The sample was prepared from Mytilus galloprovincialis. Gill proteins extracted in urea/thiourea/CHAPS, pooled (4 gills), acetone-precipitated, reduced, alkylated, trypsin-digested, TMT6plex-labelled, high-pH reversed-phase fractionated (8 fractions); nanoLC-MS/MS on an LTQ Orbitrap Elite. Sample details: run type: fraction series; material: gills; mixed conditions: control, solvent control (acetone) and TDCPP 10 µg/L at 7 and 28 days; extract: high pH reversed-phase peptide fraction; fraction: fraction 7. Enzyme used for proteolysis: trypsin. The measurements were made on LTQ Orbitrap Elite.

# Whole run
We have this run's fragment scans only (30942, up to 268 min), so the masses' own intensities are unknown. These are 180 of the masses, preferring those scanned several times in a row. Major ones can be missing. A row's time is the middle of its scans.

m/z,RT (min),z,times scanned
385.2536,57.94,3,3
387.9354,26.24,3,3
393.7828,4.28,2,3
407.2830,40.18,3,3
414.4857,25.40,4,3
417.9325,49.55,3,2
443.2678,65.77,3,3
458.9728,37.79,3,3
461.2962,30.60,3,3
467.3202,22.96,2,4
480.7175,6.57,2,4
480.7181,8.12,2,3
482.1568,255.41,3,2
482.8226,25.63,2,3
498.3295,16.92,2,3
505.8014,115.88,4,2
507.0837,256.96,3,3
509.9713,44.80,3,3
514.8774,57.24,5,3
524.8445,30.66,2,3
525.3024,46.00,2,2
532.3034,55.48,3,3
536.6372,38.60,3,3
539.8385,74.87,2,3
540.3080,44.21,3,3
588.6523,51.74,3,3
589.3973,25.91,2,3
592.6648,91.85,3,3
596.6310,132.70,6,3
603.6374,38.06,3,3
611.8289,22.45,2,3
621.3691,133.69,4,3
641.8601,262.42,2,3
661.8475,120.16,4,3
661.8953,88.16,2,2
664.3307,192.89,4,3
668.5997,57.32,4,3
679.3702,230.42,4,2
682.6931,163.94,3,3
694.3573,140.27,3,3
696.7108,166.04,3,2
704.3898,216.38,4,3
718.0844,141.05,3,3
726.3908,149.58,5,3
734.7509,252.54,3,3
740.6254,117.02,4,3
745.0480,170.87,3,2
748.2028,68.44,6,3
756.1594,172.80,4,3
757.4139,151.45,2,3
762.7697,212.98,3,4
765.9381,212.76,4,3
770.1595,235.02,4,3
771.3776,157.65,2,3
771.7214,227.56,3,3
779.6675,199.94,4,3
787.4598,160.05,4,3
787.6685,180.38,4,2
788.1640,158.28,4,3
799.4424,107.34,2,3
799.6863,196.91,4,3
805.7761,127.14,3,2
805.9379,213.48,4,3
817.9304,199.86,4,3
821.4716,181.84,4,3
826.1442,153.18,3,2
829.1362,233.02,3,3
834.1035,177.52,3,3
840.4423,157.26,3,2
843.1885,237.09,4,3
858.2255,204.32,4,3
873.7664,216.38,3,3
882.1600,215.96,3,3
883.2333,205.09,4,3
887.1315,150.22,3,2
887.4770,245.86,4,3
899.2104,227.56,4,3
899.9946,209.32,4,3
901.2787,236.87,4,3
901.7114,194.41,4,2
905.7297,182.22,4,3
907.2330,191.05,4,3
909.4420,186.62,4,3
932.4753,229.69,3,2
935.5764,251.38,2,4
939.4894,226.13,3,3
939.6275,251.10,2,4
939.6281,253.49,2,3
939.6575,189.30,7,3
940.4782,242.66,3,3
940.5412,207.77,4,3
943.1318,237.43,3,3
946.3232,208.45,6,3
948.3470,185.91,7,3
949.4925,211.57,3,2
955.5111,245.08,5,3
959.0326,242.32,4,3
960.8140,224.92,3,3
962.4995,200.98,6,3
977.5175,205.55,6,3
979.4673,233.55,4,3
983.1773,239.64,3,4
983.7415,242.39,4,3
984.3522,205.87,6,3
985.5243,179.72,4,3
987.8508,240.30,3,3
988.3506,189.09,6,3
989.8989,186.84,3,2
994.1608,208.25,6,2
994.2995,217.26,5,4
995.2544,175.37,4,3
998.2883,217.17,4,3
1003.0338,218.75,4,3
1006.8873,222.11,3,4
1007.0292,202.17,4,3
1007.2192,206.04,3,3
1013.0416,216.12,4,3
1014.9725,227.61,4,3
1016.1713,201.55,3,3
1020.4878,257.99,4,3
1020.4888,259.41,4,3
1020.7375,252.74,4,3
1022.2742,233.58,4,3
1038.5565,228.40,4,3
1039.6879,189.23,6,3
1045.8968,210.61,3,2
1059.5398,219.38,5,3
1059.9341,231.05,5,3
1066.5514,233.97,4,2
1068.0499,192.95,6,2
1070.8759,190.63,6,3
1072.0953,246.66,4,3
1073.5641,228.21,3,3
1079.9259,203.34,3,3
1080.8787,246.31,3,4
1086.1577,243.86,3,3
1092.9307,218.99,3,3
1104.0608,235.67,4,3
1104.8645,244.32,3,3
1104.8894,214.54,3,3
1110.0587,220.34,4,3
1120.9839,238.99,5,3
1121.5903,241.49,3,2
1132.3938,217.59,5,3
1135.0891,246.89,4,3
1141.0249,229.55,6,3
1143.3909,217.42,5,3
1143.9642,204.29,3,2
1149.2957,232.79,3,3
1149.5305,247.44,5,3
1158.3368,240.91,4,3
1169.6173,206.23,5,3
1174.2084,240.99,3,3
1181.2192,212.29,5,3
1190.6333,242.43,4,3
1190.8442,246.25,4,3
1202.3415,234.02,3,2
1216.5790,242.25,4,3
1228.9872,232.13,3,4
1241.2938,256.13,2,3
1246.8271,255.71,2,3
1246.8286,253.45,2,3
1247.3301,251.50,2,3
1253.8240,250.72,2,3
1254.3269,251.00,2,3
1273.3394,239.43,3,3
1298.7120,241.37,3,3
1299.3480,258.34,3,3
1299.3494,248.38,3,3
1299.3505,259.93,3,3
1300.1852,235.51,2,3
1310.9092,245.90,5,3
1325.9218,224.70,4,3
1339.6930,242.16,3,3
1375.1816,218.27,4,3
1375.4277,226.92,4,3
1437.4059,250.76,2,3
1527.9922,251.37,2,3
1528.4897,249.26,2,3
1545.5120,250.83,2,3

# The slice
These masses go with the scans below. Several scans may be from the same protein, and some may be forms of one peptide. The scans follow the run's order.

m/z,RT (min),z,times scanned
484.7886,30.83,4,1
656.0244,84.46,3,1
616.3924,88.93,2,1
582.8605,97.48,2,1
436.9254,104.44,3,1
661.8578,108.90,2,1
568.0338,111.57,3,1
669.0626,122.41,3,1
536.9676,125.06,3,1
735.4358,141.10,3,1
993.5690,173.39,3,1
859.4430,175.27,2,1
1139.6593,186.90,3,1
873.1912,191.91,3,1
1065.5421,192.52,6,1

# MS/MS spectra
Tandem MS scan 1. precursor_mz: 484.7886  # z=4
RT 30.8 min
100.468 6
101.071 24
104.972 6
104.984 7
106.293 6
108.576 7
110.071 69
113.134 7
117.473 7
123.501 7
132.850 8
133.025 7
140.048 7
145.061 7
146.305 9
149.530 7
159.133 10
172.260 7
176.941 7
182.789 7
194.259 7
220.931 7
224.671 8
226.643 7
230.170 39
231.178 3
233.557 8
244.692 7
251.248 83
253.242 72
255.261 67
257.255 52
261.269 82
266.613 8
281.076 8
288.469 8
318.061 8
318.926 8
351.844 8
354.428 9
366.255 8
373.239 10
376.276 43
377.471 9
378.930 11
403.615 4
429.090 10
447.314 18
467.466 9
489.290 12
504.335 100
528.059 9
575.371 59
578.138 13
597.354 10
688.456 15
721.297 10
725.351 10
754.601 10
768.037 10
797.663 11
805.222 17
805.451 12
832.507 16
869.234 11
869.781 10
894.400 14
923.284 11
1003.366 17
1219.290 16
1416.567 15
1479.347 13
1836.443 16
Labelled peaks: Q immonium at 101.071, H immonium at 110.071, cleaved tag at 230.170, y1 at 376.276, y2 at 447.314, y3 at 504.335, y4 at 575.371, y5 at 688.456, y7 at 832.507
Best candidate: (+229.16)-DK(+229.16)HHQGSLAGAK(+229.16), probability 0.99
Protein: Hydrocephalus-inducing protein (MGAL_10B001985, A0A8B6ER63)

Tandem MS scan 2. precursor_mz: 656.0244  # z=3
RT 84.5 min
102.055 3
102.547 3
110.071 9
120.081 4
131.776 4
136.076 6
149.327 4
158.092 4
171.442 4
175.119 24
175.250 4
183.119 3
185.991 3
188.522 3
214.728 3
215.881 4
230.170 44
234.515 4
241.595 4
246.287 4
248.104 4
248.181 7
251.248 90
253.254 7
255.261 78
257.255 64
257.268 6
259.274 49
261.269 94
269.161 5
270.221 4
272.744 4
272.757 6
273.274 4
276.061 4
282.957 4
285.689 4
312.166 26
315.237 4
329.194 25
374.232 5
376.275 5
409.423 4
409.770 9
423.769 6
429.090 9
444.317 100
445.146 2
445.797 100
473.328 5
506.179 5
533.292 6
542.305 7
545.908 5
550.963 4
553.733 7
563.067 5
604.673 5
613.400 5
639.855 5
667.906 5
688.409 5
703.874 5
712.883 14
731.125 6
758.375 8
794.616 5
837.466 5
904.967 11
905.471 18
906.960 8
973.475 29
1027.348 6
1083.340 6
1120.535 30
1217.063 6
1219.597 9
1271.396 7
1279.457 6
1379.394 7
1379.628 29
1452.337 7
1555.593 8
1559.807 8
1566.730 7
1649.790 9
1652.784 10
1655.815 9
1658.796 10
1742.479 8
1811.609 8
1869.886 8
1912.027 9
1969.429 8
Labelled peaks: E immonium at 102.055, F immonium at 120.081, y1-NH3 at 158.092, y1 at 175.119, cleaved tag at 230.170, y3-NH3 at 312.166, y3 at 329.194, b2^2 at 374.232, b3^2 at 423.769, y5 at 542.305, b8-NH3^2 at 639.855, b9-H2O^2 at 703.874, b9^2 at 712.883, y7 at 758.375, y10 at 973.475, y11 at 1120.535, y12 at 1219.597, y13 at 1379.628
Best candidate: (+229.16)-K(+229.16)C(+57.02)VFGSASENVPGR, probability 0.99
Protein: Fibronectin type-III domain-containing protein (MGAL_10B092166, A0A8B6BZ99)

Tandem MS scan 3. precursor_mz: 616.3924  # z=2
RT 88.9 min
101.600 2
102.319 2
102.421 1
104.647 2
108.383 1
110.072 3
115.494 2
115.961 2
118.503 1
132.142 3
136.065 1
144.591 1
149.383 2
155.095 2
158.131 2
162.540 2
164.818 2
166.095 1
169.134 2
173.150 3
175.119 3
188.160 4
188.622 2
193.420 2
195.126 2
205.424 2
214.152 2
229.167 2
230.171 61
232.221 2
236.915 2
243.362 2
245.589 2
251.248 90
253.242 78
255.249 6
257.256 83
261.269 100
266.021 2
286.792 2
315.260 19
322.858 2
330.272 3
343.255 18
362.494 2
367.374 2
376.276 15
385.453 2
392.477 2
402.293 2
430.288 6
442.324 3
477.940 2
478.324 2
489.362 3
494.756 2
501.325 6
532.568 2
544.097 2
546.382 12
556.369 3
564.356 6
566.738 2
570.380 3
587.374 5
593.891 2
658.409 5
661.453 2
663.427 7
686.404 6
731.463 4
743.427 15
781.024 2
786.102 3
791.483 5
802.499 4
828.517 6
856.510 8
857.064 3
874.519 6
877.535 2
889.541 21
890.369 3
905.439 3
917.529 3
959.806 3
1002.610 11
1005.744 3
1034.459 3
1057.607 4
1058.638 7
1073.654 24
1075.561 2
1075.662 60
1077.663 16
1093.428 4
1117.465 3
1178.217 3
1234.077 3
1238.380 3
Labelled peaks: cleaved tag at 230.171, a1 at 315.260, b1 at 343.255, y1 at 376.276, a2 at 402.293, b2 at 430.288, y2 at 489.362, b3 at 501.325, y3 at 546.382, a5 at 658.409, b5 at 686.404, y5 at 731.463, b6 at 743.427, y6 at 802.499, a7 at 828.517, b7 at 856.510
Best candidate: (+229.16)-LSANAGLK(+229.16), probability 0.99
Protein: Ran-binding protein 3 (MGAL_10B011281, A0A8B6GXA0)

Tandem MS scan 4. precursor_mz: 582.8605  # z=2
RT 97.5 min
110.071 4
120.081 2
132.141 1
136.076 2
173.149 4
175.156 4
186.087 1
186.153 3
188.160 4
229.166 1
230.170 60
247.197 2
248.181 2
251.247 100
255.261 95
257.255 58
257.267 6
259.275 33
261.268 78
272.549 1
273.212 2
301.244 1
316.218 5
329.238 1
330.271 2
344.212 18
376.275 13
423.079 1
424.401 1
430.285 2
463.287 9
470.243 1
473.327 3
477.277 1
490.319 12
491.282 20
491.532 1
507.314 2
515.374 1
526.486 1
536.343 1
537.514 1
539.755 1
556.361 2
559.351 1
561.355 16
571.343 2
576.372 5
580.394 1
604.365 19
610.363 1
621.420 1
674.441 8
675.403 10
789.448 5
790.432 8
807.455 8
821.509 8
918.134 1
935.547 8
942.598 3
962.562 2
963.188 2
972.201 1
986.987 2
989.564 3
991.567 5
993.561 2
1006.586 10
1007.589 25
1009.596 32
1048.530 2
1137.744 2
Labelled peaks: none
Best candidate: no confident match

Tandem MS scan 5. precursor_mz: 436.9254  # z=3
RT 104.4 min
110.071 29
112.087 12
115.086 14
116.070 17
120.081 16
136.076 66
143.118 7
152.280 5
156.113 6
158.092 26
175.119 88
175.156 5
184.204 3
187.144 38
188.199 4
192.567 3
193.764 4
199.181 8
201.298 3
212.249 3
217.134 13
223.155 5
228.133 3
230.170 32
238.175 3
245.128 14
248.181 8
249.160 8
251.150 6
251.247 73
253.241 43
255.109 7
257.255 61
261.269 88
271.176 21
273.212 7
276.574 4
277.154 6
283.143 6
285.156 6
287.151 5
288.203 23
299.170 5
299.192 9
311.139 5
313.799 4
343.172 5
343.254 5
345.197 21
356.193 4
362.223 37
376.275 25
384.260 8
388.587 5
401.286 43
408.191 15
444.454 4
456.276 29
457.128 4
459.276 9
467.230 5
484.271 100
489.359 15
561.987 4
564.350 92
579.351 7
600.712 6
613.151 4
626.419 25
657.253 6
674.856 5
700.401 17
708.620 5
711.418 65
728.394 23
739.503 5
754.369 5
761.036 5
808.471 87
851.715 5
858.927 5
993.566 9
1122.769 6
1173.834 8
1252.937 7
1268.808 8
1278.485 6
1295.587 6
Labelled peaks: R-NH3 immonium at 112.087, F immonium at 120.081, Y immonium at 136.076, y1-NH3 at 158.092, y1 at 175.119, internal PF-CO at 217.134, cleaved tag at 230.170, internal PF at 245.128, internal YL-CO at 249.160, b2^2 at 251.150, y2-NH3 at 271.176, internal YL at 277.154, internal FY-CO at 283.143, y2 at 288.203, internal FY at 311.139, b1 at 345.197, y3-NH3 at 384.260, y3 at 401.286, internal PFY at 408.191, b2-NH3 at 484.271, y4 at 564.350, y5 at 711.418, b4-NH3 at 728.394, y6 at 808.471
Best candidate: (+229.16)-DRPFYLLR, probability 0.99
Protein: a variant or close relative of MACPF domain-containing protein (MGAL_10B031320, A0A8B6CM93)

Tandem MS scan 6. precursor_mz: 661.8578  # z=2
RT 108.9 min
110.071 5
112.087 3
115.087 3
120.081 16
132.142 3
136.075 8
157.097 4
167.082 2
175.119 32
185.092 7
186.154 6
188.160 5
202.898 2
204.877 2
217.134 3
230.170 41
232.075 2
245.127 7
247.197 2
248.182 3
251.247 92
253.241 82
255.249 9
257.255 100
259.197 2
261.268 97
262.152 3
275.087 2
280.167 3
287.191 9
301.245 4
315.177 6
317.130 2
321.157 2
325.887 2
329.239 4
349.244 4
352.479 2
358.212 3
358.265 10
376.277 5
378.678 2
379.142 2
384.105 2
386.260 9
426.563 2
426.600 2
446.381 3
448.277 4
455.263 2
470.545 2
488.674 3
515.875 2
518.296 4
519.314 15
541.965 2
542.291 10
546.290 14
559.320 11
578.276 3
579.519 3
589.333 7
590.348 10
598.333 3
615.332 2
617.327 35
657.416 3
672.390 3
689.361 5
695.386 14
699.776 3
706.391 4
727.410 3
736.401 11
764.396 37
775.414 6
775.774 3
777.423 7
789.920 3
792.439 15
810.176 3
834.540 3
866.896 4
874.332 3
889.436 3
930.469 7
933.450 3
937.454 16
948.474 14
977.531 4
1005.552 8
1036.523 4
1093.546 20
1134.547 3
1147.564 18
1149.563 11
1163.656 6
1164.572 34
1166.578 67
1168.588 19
Labelled peaks: R-NH3 immonium at 112.087, F immonium at 120.081, y1 at 175.119, cleaved tag at 230.170, y2-NH3 at 245.127, a1 at 259.197, y2 at 262.152, y5^2 at 280.167, b1 at 287.191, y3-NH3 at 358.212, a2 at 358.265, internal C(+57.02)AF at 379.142, b2 at 386.260, a3 at 518.296, y5-NH3 at 542.291, b3 at 546.290, y5 at 559.320, a4 at 589.333, b4 at 617.327, y6-NH3 at 689.361, y6 at 706.391, a5 at 736.401, b5 at 764.396, y7 at 777.423, b7-H2O at 930.469, y8 at 937.454, b7 at 948.474, y9 at 1036.523
Best candidate: (+229.16)-GVC(+57.02)AFPSISR, probability 0.99
Protein: Hydrocephalus-inducing protein (MGAL_10B001985, A0A8B6ER63)

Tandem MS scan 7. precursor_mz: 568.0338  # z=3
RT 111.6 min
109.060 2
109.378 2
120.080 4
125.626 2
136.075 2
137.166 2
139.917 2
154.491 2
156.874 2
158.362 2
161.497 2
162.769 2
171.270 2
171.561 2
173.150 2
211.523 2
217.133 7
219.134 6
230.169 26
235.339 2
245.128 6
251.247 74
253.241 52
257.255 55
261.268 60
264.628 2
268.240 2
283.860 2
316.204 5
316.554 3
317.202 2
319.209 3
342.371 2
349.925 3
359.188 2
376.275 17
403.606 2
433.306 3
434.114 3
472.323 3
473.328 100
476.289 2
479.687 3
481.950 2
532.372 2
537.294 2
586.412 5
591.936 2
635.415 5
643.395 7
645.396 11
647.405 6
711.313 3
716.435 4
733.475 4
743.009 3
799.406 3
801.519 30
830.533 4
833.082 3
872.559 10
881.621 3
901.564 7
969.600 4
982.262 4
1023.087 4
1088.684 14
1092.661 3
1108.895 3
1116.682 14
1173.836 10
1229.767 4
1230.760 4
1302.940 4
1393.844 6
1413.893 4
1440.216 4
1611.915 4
Labelled peaks: F immonium at 120.080, cleaved tag at 230.169, y1 at 376.275, y2 at 473.328, y3 at 586.412, y4 at 733.475, b3 at 801.519, y5 at 830.533, b4 at 872.559, y6 at 901.564, b5 at 969.600, a6 at 1088.684, b6 at 1116.682, b7 at 1229.767, b7 iso1 at 1230.760
Best candidate: (+229.16)-K(+229.16)VDAPFIPK(+229.16), probability 0.99
Protein: cAMP-dependent protein kinase (MGAL_10B009927, A0A8B6GI48)

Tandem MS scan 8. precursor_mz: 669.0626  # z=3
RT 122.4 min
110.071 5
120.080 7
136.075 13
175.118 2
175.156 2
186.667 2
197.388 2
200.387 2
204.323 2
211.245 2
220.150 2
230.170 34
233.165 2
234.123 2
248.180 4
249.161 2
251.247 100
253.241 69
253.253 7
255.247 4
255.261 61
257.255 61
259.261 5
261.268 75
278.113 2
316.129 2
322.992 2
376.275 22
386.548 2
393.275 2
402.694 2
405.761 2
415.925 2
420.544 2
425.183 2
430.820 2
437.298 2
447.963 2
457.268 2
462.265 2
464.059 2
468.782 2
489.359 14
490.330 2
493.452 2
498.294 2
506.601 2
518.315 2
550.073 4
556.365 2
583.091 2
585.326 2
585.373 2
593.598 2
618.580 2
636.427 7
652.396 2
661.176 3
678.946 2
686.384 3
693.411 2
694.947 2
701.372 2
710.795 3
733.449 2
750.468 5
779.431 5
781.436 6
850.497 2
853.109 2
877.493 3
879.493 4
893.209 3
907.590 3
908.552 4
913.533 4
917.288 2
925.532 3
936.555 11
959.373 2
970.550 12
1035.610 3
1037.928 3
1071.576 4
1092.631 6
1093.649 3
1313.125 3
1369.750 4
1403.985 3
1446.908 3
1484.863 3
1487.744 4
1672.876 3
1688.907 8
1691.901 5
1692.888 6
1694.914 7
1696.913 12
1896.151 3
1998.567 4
Labelled peaks: F immonium at 120.080, Y immonium at 136.075, cleaved tag at 230.170, y1 at 376.275, y5^2 at 457.268, b4^2 at 468.782, y2 at 489.359, b5^2 at 518.315, y3 at 636.427, y4-NH3 at 733.449, y4 at 750.468, y5 at 913.533, b4 at 936.555, y6 at 970.550, b8 at 1369.750
Best candidate: (+229.16)-GK(+229.16)YEVGYNFIK(+229.16), probability 0.99
Protein: Hydrocephalus-inducing protein (MGAL_10B001985, A0A8B6ER63)

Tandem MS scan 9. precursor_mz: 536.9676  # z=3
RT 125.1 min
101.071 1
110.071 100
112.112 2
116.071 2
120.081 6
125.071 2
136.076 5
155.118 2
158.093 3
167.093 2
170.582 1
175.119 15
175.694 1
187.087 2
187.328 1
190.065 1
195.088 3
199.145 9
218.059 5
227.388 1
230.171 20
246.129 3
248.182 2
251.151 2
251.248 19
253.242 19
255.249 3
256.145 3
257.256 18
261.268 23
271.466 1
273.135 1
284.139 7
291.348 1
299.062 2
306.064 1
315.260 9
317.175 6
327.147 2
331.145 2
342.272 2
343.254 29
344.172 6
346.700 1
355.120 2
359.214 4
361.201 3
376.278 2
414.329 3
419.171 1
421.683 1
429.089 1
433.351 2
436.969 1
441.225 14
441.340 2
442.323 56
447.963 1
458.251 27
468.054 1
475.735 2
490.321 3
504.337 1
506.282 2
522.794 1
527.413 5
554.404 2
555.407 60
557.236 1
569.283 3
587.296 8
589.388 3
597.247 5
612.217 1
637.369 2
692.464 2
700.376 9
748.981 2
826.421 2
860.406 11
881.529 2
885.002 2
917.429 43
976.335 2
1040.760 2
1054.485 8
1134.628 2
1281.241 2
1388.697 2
Labelled peaks: H immonium at 110.071, y1-NH3 at 158.093, internal HG-CO at 167.093, y1 at 175.119, internal GC(+57.02)-CO at 190.065, internal HG at 195.088, internal GC(+57.02) at 218.059, cleaved tag at 230.171, internal LH at 251.151, internal PW-CO at 256.145, internal PW at 284.139, a1 at 315.260, internal GC(+57.02)L at 331.145, b1 at 343.254, y2-NH3 at 344.172, internal HGC(+57.02) at 355.120, y2 at 361.201, a2 at 414.329, y3-NH3 at 441.225, b2 at 442.323, y3 at 458.251, a3 at 527.413, b3 at 555.407, y4-H2O at 569.283, y4 at 587.296, b4 at 692.464, y5 at 700.376, y6 at 860.406, y7 at 917.429, y8 at 1054.485
Best candidate: (+229.16)-IVLHGC(+57.02)LEPWR, probability 0.99
Protein: Poly [ADP-ribose] polymerase 10/14/15 (MGAL_10B061650, A0A8B6BUG8)

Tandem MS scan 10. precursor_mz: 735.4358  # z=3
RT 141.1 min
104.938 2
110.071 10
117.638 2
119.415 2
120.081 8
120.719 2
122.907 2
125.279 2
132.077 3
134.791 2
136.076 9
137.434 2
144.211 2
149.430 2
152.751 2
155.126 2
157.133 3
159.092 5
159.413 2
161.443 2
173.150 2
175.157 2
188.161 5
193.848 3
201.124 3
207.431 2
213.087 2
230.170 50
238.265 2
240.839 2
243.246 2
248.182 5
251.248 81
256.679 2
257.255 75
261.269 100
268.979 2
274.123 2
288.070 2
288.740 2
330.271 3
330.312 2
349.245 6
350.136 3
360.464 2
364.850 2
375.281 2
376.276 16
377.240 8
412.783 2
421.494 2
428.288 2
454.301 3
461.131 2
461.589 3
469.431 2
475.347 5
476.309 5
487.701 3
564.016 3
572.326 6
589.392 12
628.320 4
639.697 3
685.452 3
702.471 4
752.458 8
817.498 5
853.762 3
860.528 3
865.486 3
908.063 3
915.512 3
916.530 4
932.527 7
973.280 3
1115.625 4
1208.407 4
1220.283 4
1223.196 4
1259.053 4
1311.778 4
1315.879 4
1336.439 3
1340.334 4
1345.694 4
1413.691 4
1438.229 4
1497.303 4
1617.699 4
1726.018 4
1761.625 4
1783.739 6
Labelled peaks: F immonium at 120.081, Y immonium at 136.076, cleaved tag at 230.170, a1 at 349.245, y1 at 376.276, b1 at 377.240, y2 at 475.347, b2 at 476.309, b3 at 589.392, y4-NH3 at 685.452, y4 at 702.471, b4 at 752.458, y5 at 817.498, b10^2 at 865.486, b5 at 915.512, y6 at 932.527
Best candidate: (+229.16)-FVLYYK(+229.16)DDQVVK(+229.16), probability 0.99
Protein: Poly [ADP-ribose] polymerase 10/14/15 (MGAL_10B061650, A0A8B6BUG8)

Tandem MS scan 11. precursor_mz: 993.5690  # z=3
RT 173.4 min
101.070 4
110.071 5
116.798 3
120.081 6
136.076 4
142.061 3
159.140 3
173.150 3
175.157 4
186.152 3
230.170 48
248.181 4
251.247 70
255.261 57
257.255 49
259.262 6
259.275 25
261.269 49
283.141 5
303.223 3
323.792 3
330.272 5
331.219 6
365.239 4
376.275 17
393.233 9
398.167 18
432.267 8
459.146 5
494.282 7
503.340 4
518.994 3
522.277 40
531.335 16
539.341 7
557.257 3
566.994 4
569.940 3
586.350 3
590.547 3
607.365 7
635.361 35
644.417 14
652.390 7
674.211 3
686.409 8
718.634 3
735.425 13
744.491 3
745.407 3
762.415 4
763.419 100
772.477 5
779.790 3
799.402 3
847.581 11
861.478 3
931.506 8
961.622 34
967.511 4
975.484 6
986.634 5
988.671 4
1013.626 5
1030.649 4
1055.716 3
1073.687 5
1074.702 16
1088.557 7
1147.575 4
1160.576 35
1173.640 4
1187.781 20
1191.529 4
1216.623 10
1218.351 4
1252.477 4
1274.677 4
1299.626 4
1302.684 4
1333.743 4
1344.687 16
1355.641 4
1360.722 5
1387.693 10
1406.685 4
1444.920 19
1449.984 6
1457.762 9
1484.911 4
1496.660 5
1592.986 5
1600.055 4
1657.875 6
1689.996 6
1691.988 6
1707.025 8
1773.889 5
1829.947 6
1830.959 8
Labelled peaks: Q immonium at 101.070, F immonium at 120.081, Y immonium at 136.076, cleaved tag at 230.170, internal PAN at 283.141, a1 at 365.239, y1 at 376.275, b1 at 393.233, internal PAND at 398.167, a2 at 494.282, b2 at 522.277, internal NNK(+229.16) at 586.350, a3 at 607.365, b3 at 635.361, a4 at 735.425, b4-H2O at 745.407, b4 at 763.419, y3 at 847.581, b6 at 931.506, y4 at 961.622, y5 at 1074.702, b8 at 1160.576, y6 at 1187.781, b10 at 1387.693, y9 at 1444.920, b14-H2O at 1773.889
Best candidate: (+229.16)-YEIQPANDINFGSLLINNK(+229.16)K(+229.16), probability 0.99
Protein: Hydrocephalus-inducing protein (MGAL_10B001985, A0A8B6ER63)
Apparently also in the isolation window: (+229.16)-TTVIQQLC(+57.02)EFYK(+229.16) [z=2] - b2 at 432.267, b3 at 531.335, y2 at 539.341, b4 at 644.417, y3 at 686.409, b5 at 772.477, y5 at 975.484, y6 at 1088.557, b8 at 1173.640, y7 at 1216.623, b9 at 1302.684, y8 at 1344.687, y9 at 1457.762, y11 at 1657.875

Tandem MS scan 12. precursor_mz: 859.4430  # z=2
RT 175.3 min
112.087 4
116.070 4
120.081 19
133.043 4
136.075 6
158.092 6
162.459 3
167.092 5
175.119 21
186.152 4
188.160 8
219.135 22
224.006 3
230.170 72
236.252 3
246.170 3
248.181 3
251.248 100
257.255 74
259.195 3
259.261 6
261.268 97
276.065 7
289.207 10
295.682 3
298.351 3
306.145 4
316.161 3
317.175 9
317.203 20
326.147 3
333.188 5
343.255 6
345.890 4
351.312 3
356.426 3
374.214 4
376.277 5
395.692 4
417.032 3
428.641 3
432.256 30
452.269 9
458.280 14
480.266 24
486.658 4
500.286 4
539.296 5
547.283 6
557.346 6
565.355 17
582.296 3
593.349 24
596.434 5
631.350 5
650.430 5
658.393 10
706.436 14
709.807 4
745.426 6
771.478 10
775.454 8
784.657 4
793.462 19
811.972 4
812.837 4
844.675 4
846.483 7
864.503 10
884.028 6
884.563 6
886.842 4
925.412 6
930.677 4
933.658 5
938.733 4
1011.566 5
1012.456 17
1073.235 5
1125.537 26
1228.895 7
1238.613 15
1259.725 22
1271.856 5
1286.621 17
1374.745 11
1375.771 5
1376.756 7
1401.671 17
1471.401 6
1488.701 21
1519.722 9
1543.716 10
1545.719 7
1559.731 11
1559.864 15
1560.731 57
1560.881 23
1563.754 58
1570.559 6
Labelled peaks: R-NH3 immonium at 112.087, F immonium at 120.081, C(cam) immonium at 133.043, Y immonium at 136.075, y1-NH3 at 158.092, y1 at 175.119, cleaved tag at 230.170, a1 at 289.207, internal SAF at 306.145, y3-NH3 at 316.161, b1 at 317.203, y3 at 333.188, y4 at 432.256, a2 at 452.269, b2 at 480.266, y5 at 547.283, a3 at 565.355, b3 at 593.349, b4 at 706.436, b5-H2O at 775.454, b5 at 793.462, b6-H2O at 846.483, b6 at 864.503, y8 at 925.412, b7 at 1011.566, y9 at 1012.456, y10 at 1125.537, y11 at 1238.613, b9 at 1286.621, y12 at 1401.671
Best candidate: (+229.16)-SYILSAFC(+57.02)DVTGR, probability 0.99
Protein: Hydrocephalus-inducing protein (MGAL_10B001985, A0A8B6ER63)

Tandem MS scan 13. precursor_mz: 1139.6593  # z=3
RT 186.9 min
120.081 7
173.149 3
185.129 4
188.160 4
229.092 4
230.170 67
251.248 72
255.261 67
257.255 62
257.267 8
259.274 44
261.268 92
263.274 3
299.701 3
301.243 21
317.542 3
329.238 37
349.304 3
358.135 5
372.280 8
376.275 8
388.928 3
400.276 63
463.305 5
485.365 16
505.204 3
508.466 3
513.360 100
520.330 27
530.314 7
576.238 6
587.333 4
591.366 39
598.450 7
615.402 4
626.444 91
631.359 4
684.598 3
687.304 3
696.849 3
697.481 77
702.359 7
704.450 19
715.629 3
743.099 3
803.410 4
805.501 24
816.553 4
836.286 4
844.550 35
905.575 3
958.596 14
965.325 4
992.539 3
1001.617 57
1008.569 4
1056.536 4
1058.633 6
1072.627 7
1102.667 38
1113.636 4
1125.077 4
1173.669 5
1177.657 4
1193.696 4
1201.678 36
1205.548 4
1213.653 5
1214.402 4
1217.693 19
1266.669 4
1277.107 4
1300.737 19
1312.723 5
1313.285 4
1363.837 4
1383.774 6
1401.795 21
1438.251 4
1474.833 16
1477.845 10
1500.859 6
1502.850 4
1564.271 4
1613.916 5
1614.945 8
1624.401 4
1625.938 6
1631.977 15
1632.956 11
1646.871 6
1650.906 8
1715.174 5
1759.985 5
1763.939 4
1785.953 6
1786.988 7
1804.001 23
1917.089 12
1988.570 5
Labelled peaks: F immonium at 120.081, internal AL at 185.129, internal NN at 229.092, cleaved tag at 230.170, a1 at 301.243, b1 at 329.238, internal NNE at 358.135, a2 at 372.280, y1 at 376.275, b2 at 400.276, y2 at 463.305, a3 at 485.365, internal FNNE at 505.204, b3 at 513.360, y3 at 520.330, internal DGK(+229.16) at 530.314, internal GDGK(+229.16) at 587.333, y4 at 591.366, a4 at 598.450, b4 at 626.444, internal GK(+229.16)DT at 631.359, b5 at 697.481, y5 at 704.450, y6 at 805.501, a6 at 816.553, b6 at 844.550, b7 at 958.596, y8 at 1001.617, b8 at 1072.627, y9 at 1102.667, b9 at 1201.678, y10 at 1217.693, b10 at 1300.737, b11-H2O at 1383.774, b11 at 1401.795, b25^2 at 1477.845, b12 at 1500.859, y12-NH3 at 1614.945, y12 at 1631.977, y14-NH3 at 1786.988, y15 at 1917.089
Best candidate: (+229.16)-VALIAFNNEVTVIGDGK(+229.16)DTPVTIAGSK(+229.16), probability 0.99
Protein: VWFA domain-containing protein (MGAL_10B015620, A0A8B6D4Z7)

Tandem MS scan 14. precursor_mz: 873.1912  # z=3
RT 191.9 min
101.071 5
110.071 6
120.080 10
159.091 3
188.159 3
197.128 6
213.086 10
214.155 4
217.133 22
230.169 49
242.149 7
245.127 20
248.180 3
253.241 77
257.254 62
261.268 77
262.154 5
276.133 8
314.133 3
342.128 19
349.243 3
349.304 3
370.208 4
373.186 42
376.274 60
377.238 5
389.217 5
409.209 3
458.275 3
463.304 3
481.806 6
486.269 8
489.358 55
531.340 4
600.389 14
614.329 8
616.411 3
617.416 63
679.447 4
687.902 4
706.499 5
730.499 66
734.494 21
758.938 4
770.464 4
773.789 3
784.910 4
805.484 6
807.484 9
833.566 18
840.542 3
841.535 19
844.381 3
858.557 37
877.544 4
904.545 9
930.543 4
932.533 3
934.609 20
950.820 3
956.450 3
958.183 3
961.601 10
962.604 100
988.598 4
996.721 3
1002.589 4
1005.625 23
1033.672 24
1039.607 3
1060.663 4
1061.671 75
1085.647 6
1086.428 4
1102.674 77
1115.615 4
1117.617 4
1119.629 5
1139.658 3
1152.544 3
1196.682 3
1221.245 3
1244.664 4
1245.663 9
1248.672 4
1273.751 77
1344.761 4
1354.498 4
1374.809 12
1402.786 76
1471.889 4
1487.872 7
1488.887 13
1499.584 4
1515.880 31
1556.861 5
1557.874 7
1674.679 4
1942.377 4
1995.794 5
Labelled peaks: Q immonium at 101.071, F immonium at 120.080, internal VP at 197.128, internal PD at 213.086, internal QL-CO at 214.155, internal PF-CO at 217.133, cleaved tag at 230.169, internal QL at 242.149, internal PF at 245.127, internal FQ at 276.133, internal PDE at 342.128, a1 at 349.243, internal QLQ at 370.208, internal PFQ at 373.186, y1 at 376.274, b1 at 377.238, internal FQL at 389.217, b4^2 at 481.806, internal LPFQ at 486.269, y2 at 489.358, b5^2 at 531.340, y3-NH3 at 600.389, internal PFQLQ at 614.329, y3 at 617.416, a2 at 706.499, y4 at 730.499, b2 at 734.494, b3 at 833.566, y5-NH3 at 841.535, y5 at 858.557, a4 at 934.609, b4 at 962.604, y6-NH3 at 988.598, y6 at 1005.625, a5 at 1033.672, b5 at 1061.671, y7-NH3 at 1085.647, y7 at 1102.674, b7 at 1273.751, b8 at 1402.786, a9 at 1487.872, a9 iso1 at 1488.887, b9 at 1515.880
Best candidate: (+229.16)-FK(+229.16)VEVPDELPFQLQIK(+229.16), probability 0.99
Protein: VWFA domain-containing protein (MGAL_10B015620, A0A8B6D4Z7)

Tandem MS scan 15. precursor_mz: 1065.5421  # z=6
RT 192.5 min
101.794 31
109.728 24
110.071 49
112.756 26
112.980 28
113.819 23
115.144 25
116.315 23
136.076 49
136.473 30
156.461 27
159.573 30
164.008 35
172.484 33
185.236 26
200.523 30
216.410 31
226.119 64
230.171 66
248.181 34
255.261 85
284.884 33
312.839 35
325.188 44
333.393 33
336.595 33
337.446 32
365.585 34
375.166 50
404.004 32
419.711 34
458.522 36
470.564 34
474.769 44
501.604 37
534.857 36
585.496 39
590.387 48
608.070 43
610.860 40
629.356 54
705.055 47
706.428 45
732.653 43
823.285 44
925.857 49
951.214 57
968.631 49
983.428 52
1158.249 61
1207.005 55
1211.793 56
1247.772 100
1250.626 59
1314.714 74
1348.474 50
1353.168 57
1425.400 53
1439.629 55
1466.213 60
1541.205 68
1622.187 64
Labelled peaks: none
Best candidate: unidentified

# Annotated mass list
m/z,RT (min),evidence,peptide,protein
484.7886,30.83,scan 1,(+229.16)-DK(+229.16)HHQGSLAGAK(+229.16),Hydrocephalus-inducing protein (A0A8B6ER63)
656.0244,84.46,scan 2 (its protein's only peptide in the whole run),(+229.16)-K(+229.16)C(+57.02)VFGSASENVPGR,Fibronectin type-III domain-containing protein (A0A8B6BZ99) (rests on one peptide)
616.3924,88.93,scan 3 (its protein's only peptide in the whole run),(+229.16)-LSANAGLK(+229.16),Ran-binding protein 3 (A0A8B6GXA0) (rests on one peptide)
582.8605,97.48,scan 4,unknown,-
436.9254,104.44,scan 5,(+229.16)-DRPFYLLR,a variant or close relative of MACPF domain-containing protein (A0A8B6CM93)
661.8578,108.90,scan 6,(+229.16)-GVC(+57.02)AFPSISR,Hydrocephalus-inducing protein (A0A8B6ER63)
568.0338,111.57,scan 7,(+229.16)-K(+229.16)VDAPFIPK(+229.16),cAMP-dependent protein kinase (A0A8B6GI48)
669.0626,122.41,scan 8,(+229.16)-GK(+229.16)YEVGYNFIK(+229.16),Hydrocephalus-inducing protein (A0A8B6ER63)
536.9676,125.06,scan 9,(+229.16)-IVLHGC(+57.02)LEPWR,Poly [ADP-ribose] polymerase 10/14/15 (A0A8B6BUG8)
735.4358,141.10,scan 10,(+229.16)-FVLYYK(+229.16)DDQVVK(+229.16),Poly [ADP-ribose] polymerase 10/14/15 (A0A8B6BUG8)
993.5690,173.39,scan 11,(+229.16)-YEIQPANDINFGSLLINNK(+229.16)K(+229.16),Hydrocephalus-inducing protein (A0A8B6ER63)
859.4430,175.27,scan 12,(+229.16)-SYILSAFC(+57.02)DVTGR,Hydrocephalus-inducing protein (A0A8B6ER63)
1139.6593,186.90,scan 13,(+229.16)-VALIAFNNEVTVIGDGK(+229.16)DTPVTIAGSK(+229.16),VWFA domain-containing protein (A0A8B6D4Z7)
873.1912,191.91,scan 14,(+229.16)-FK(+229.16)VEVPDELPFQLQIK(+229.16),VWFA domain-containing protein (A0A8B6D4Z7)
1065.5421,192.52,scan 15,unknown,-

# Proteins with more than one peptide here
- Scans 1, 6, 8, 11 and 12: 5 peptides of Hydrocephalus-inducing protein (MGAL_10B001985, A0A8B6ER63). These scans cover residues 434-446, 2185-2196, 2850-2859, 3145-3155 and 3237-3256 of its 3293 residues.
- Scans 9 and 10: 2 peptides of Poly [ADP-ribose] polymerase 10/14/15 (MGAL_10B061650, A0A8B6BUG8). These scans cover residues 1362-1372 and 1442-1453 of its 2096 residues.
- Scans 13 and 14: 2 peptides of VWFA domain-containing protein (MGAL_10B015620, A0A8B6D4Z7). These scans cover residues 347-373 and 607-622 of its 778 residues.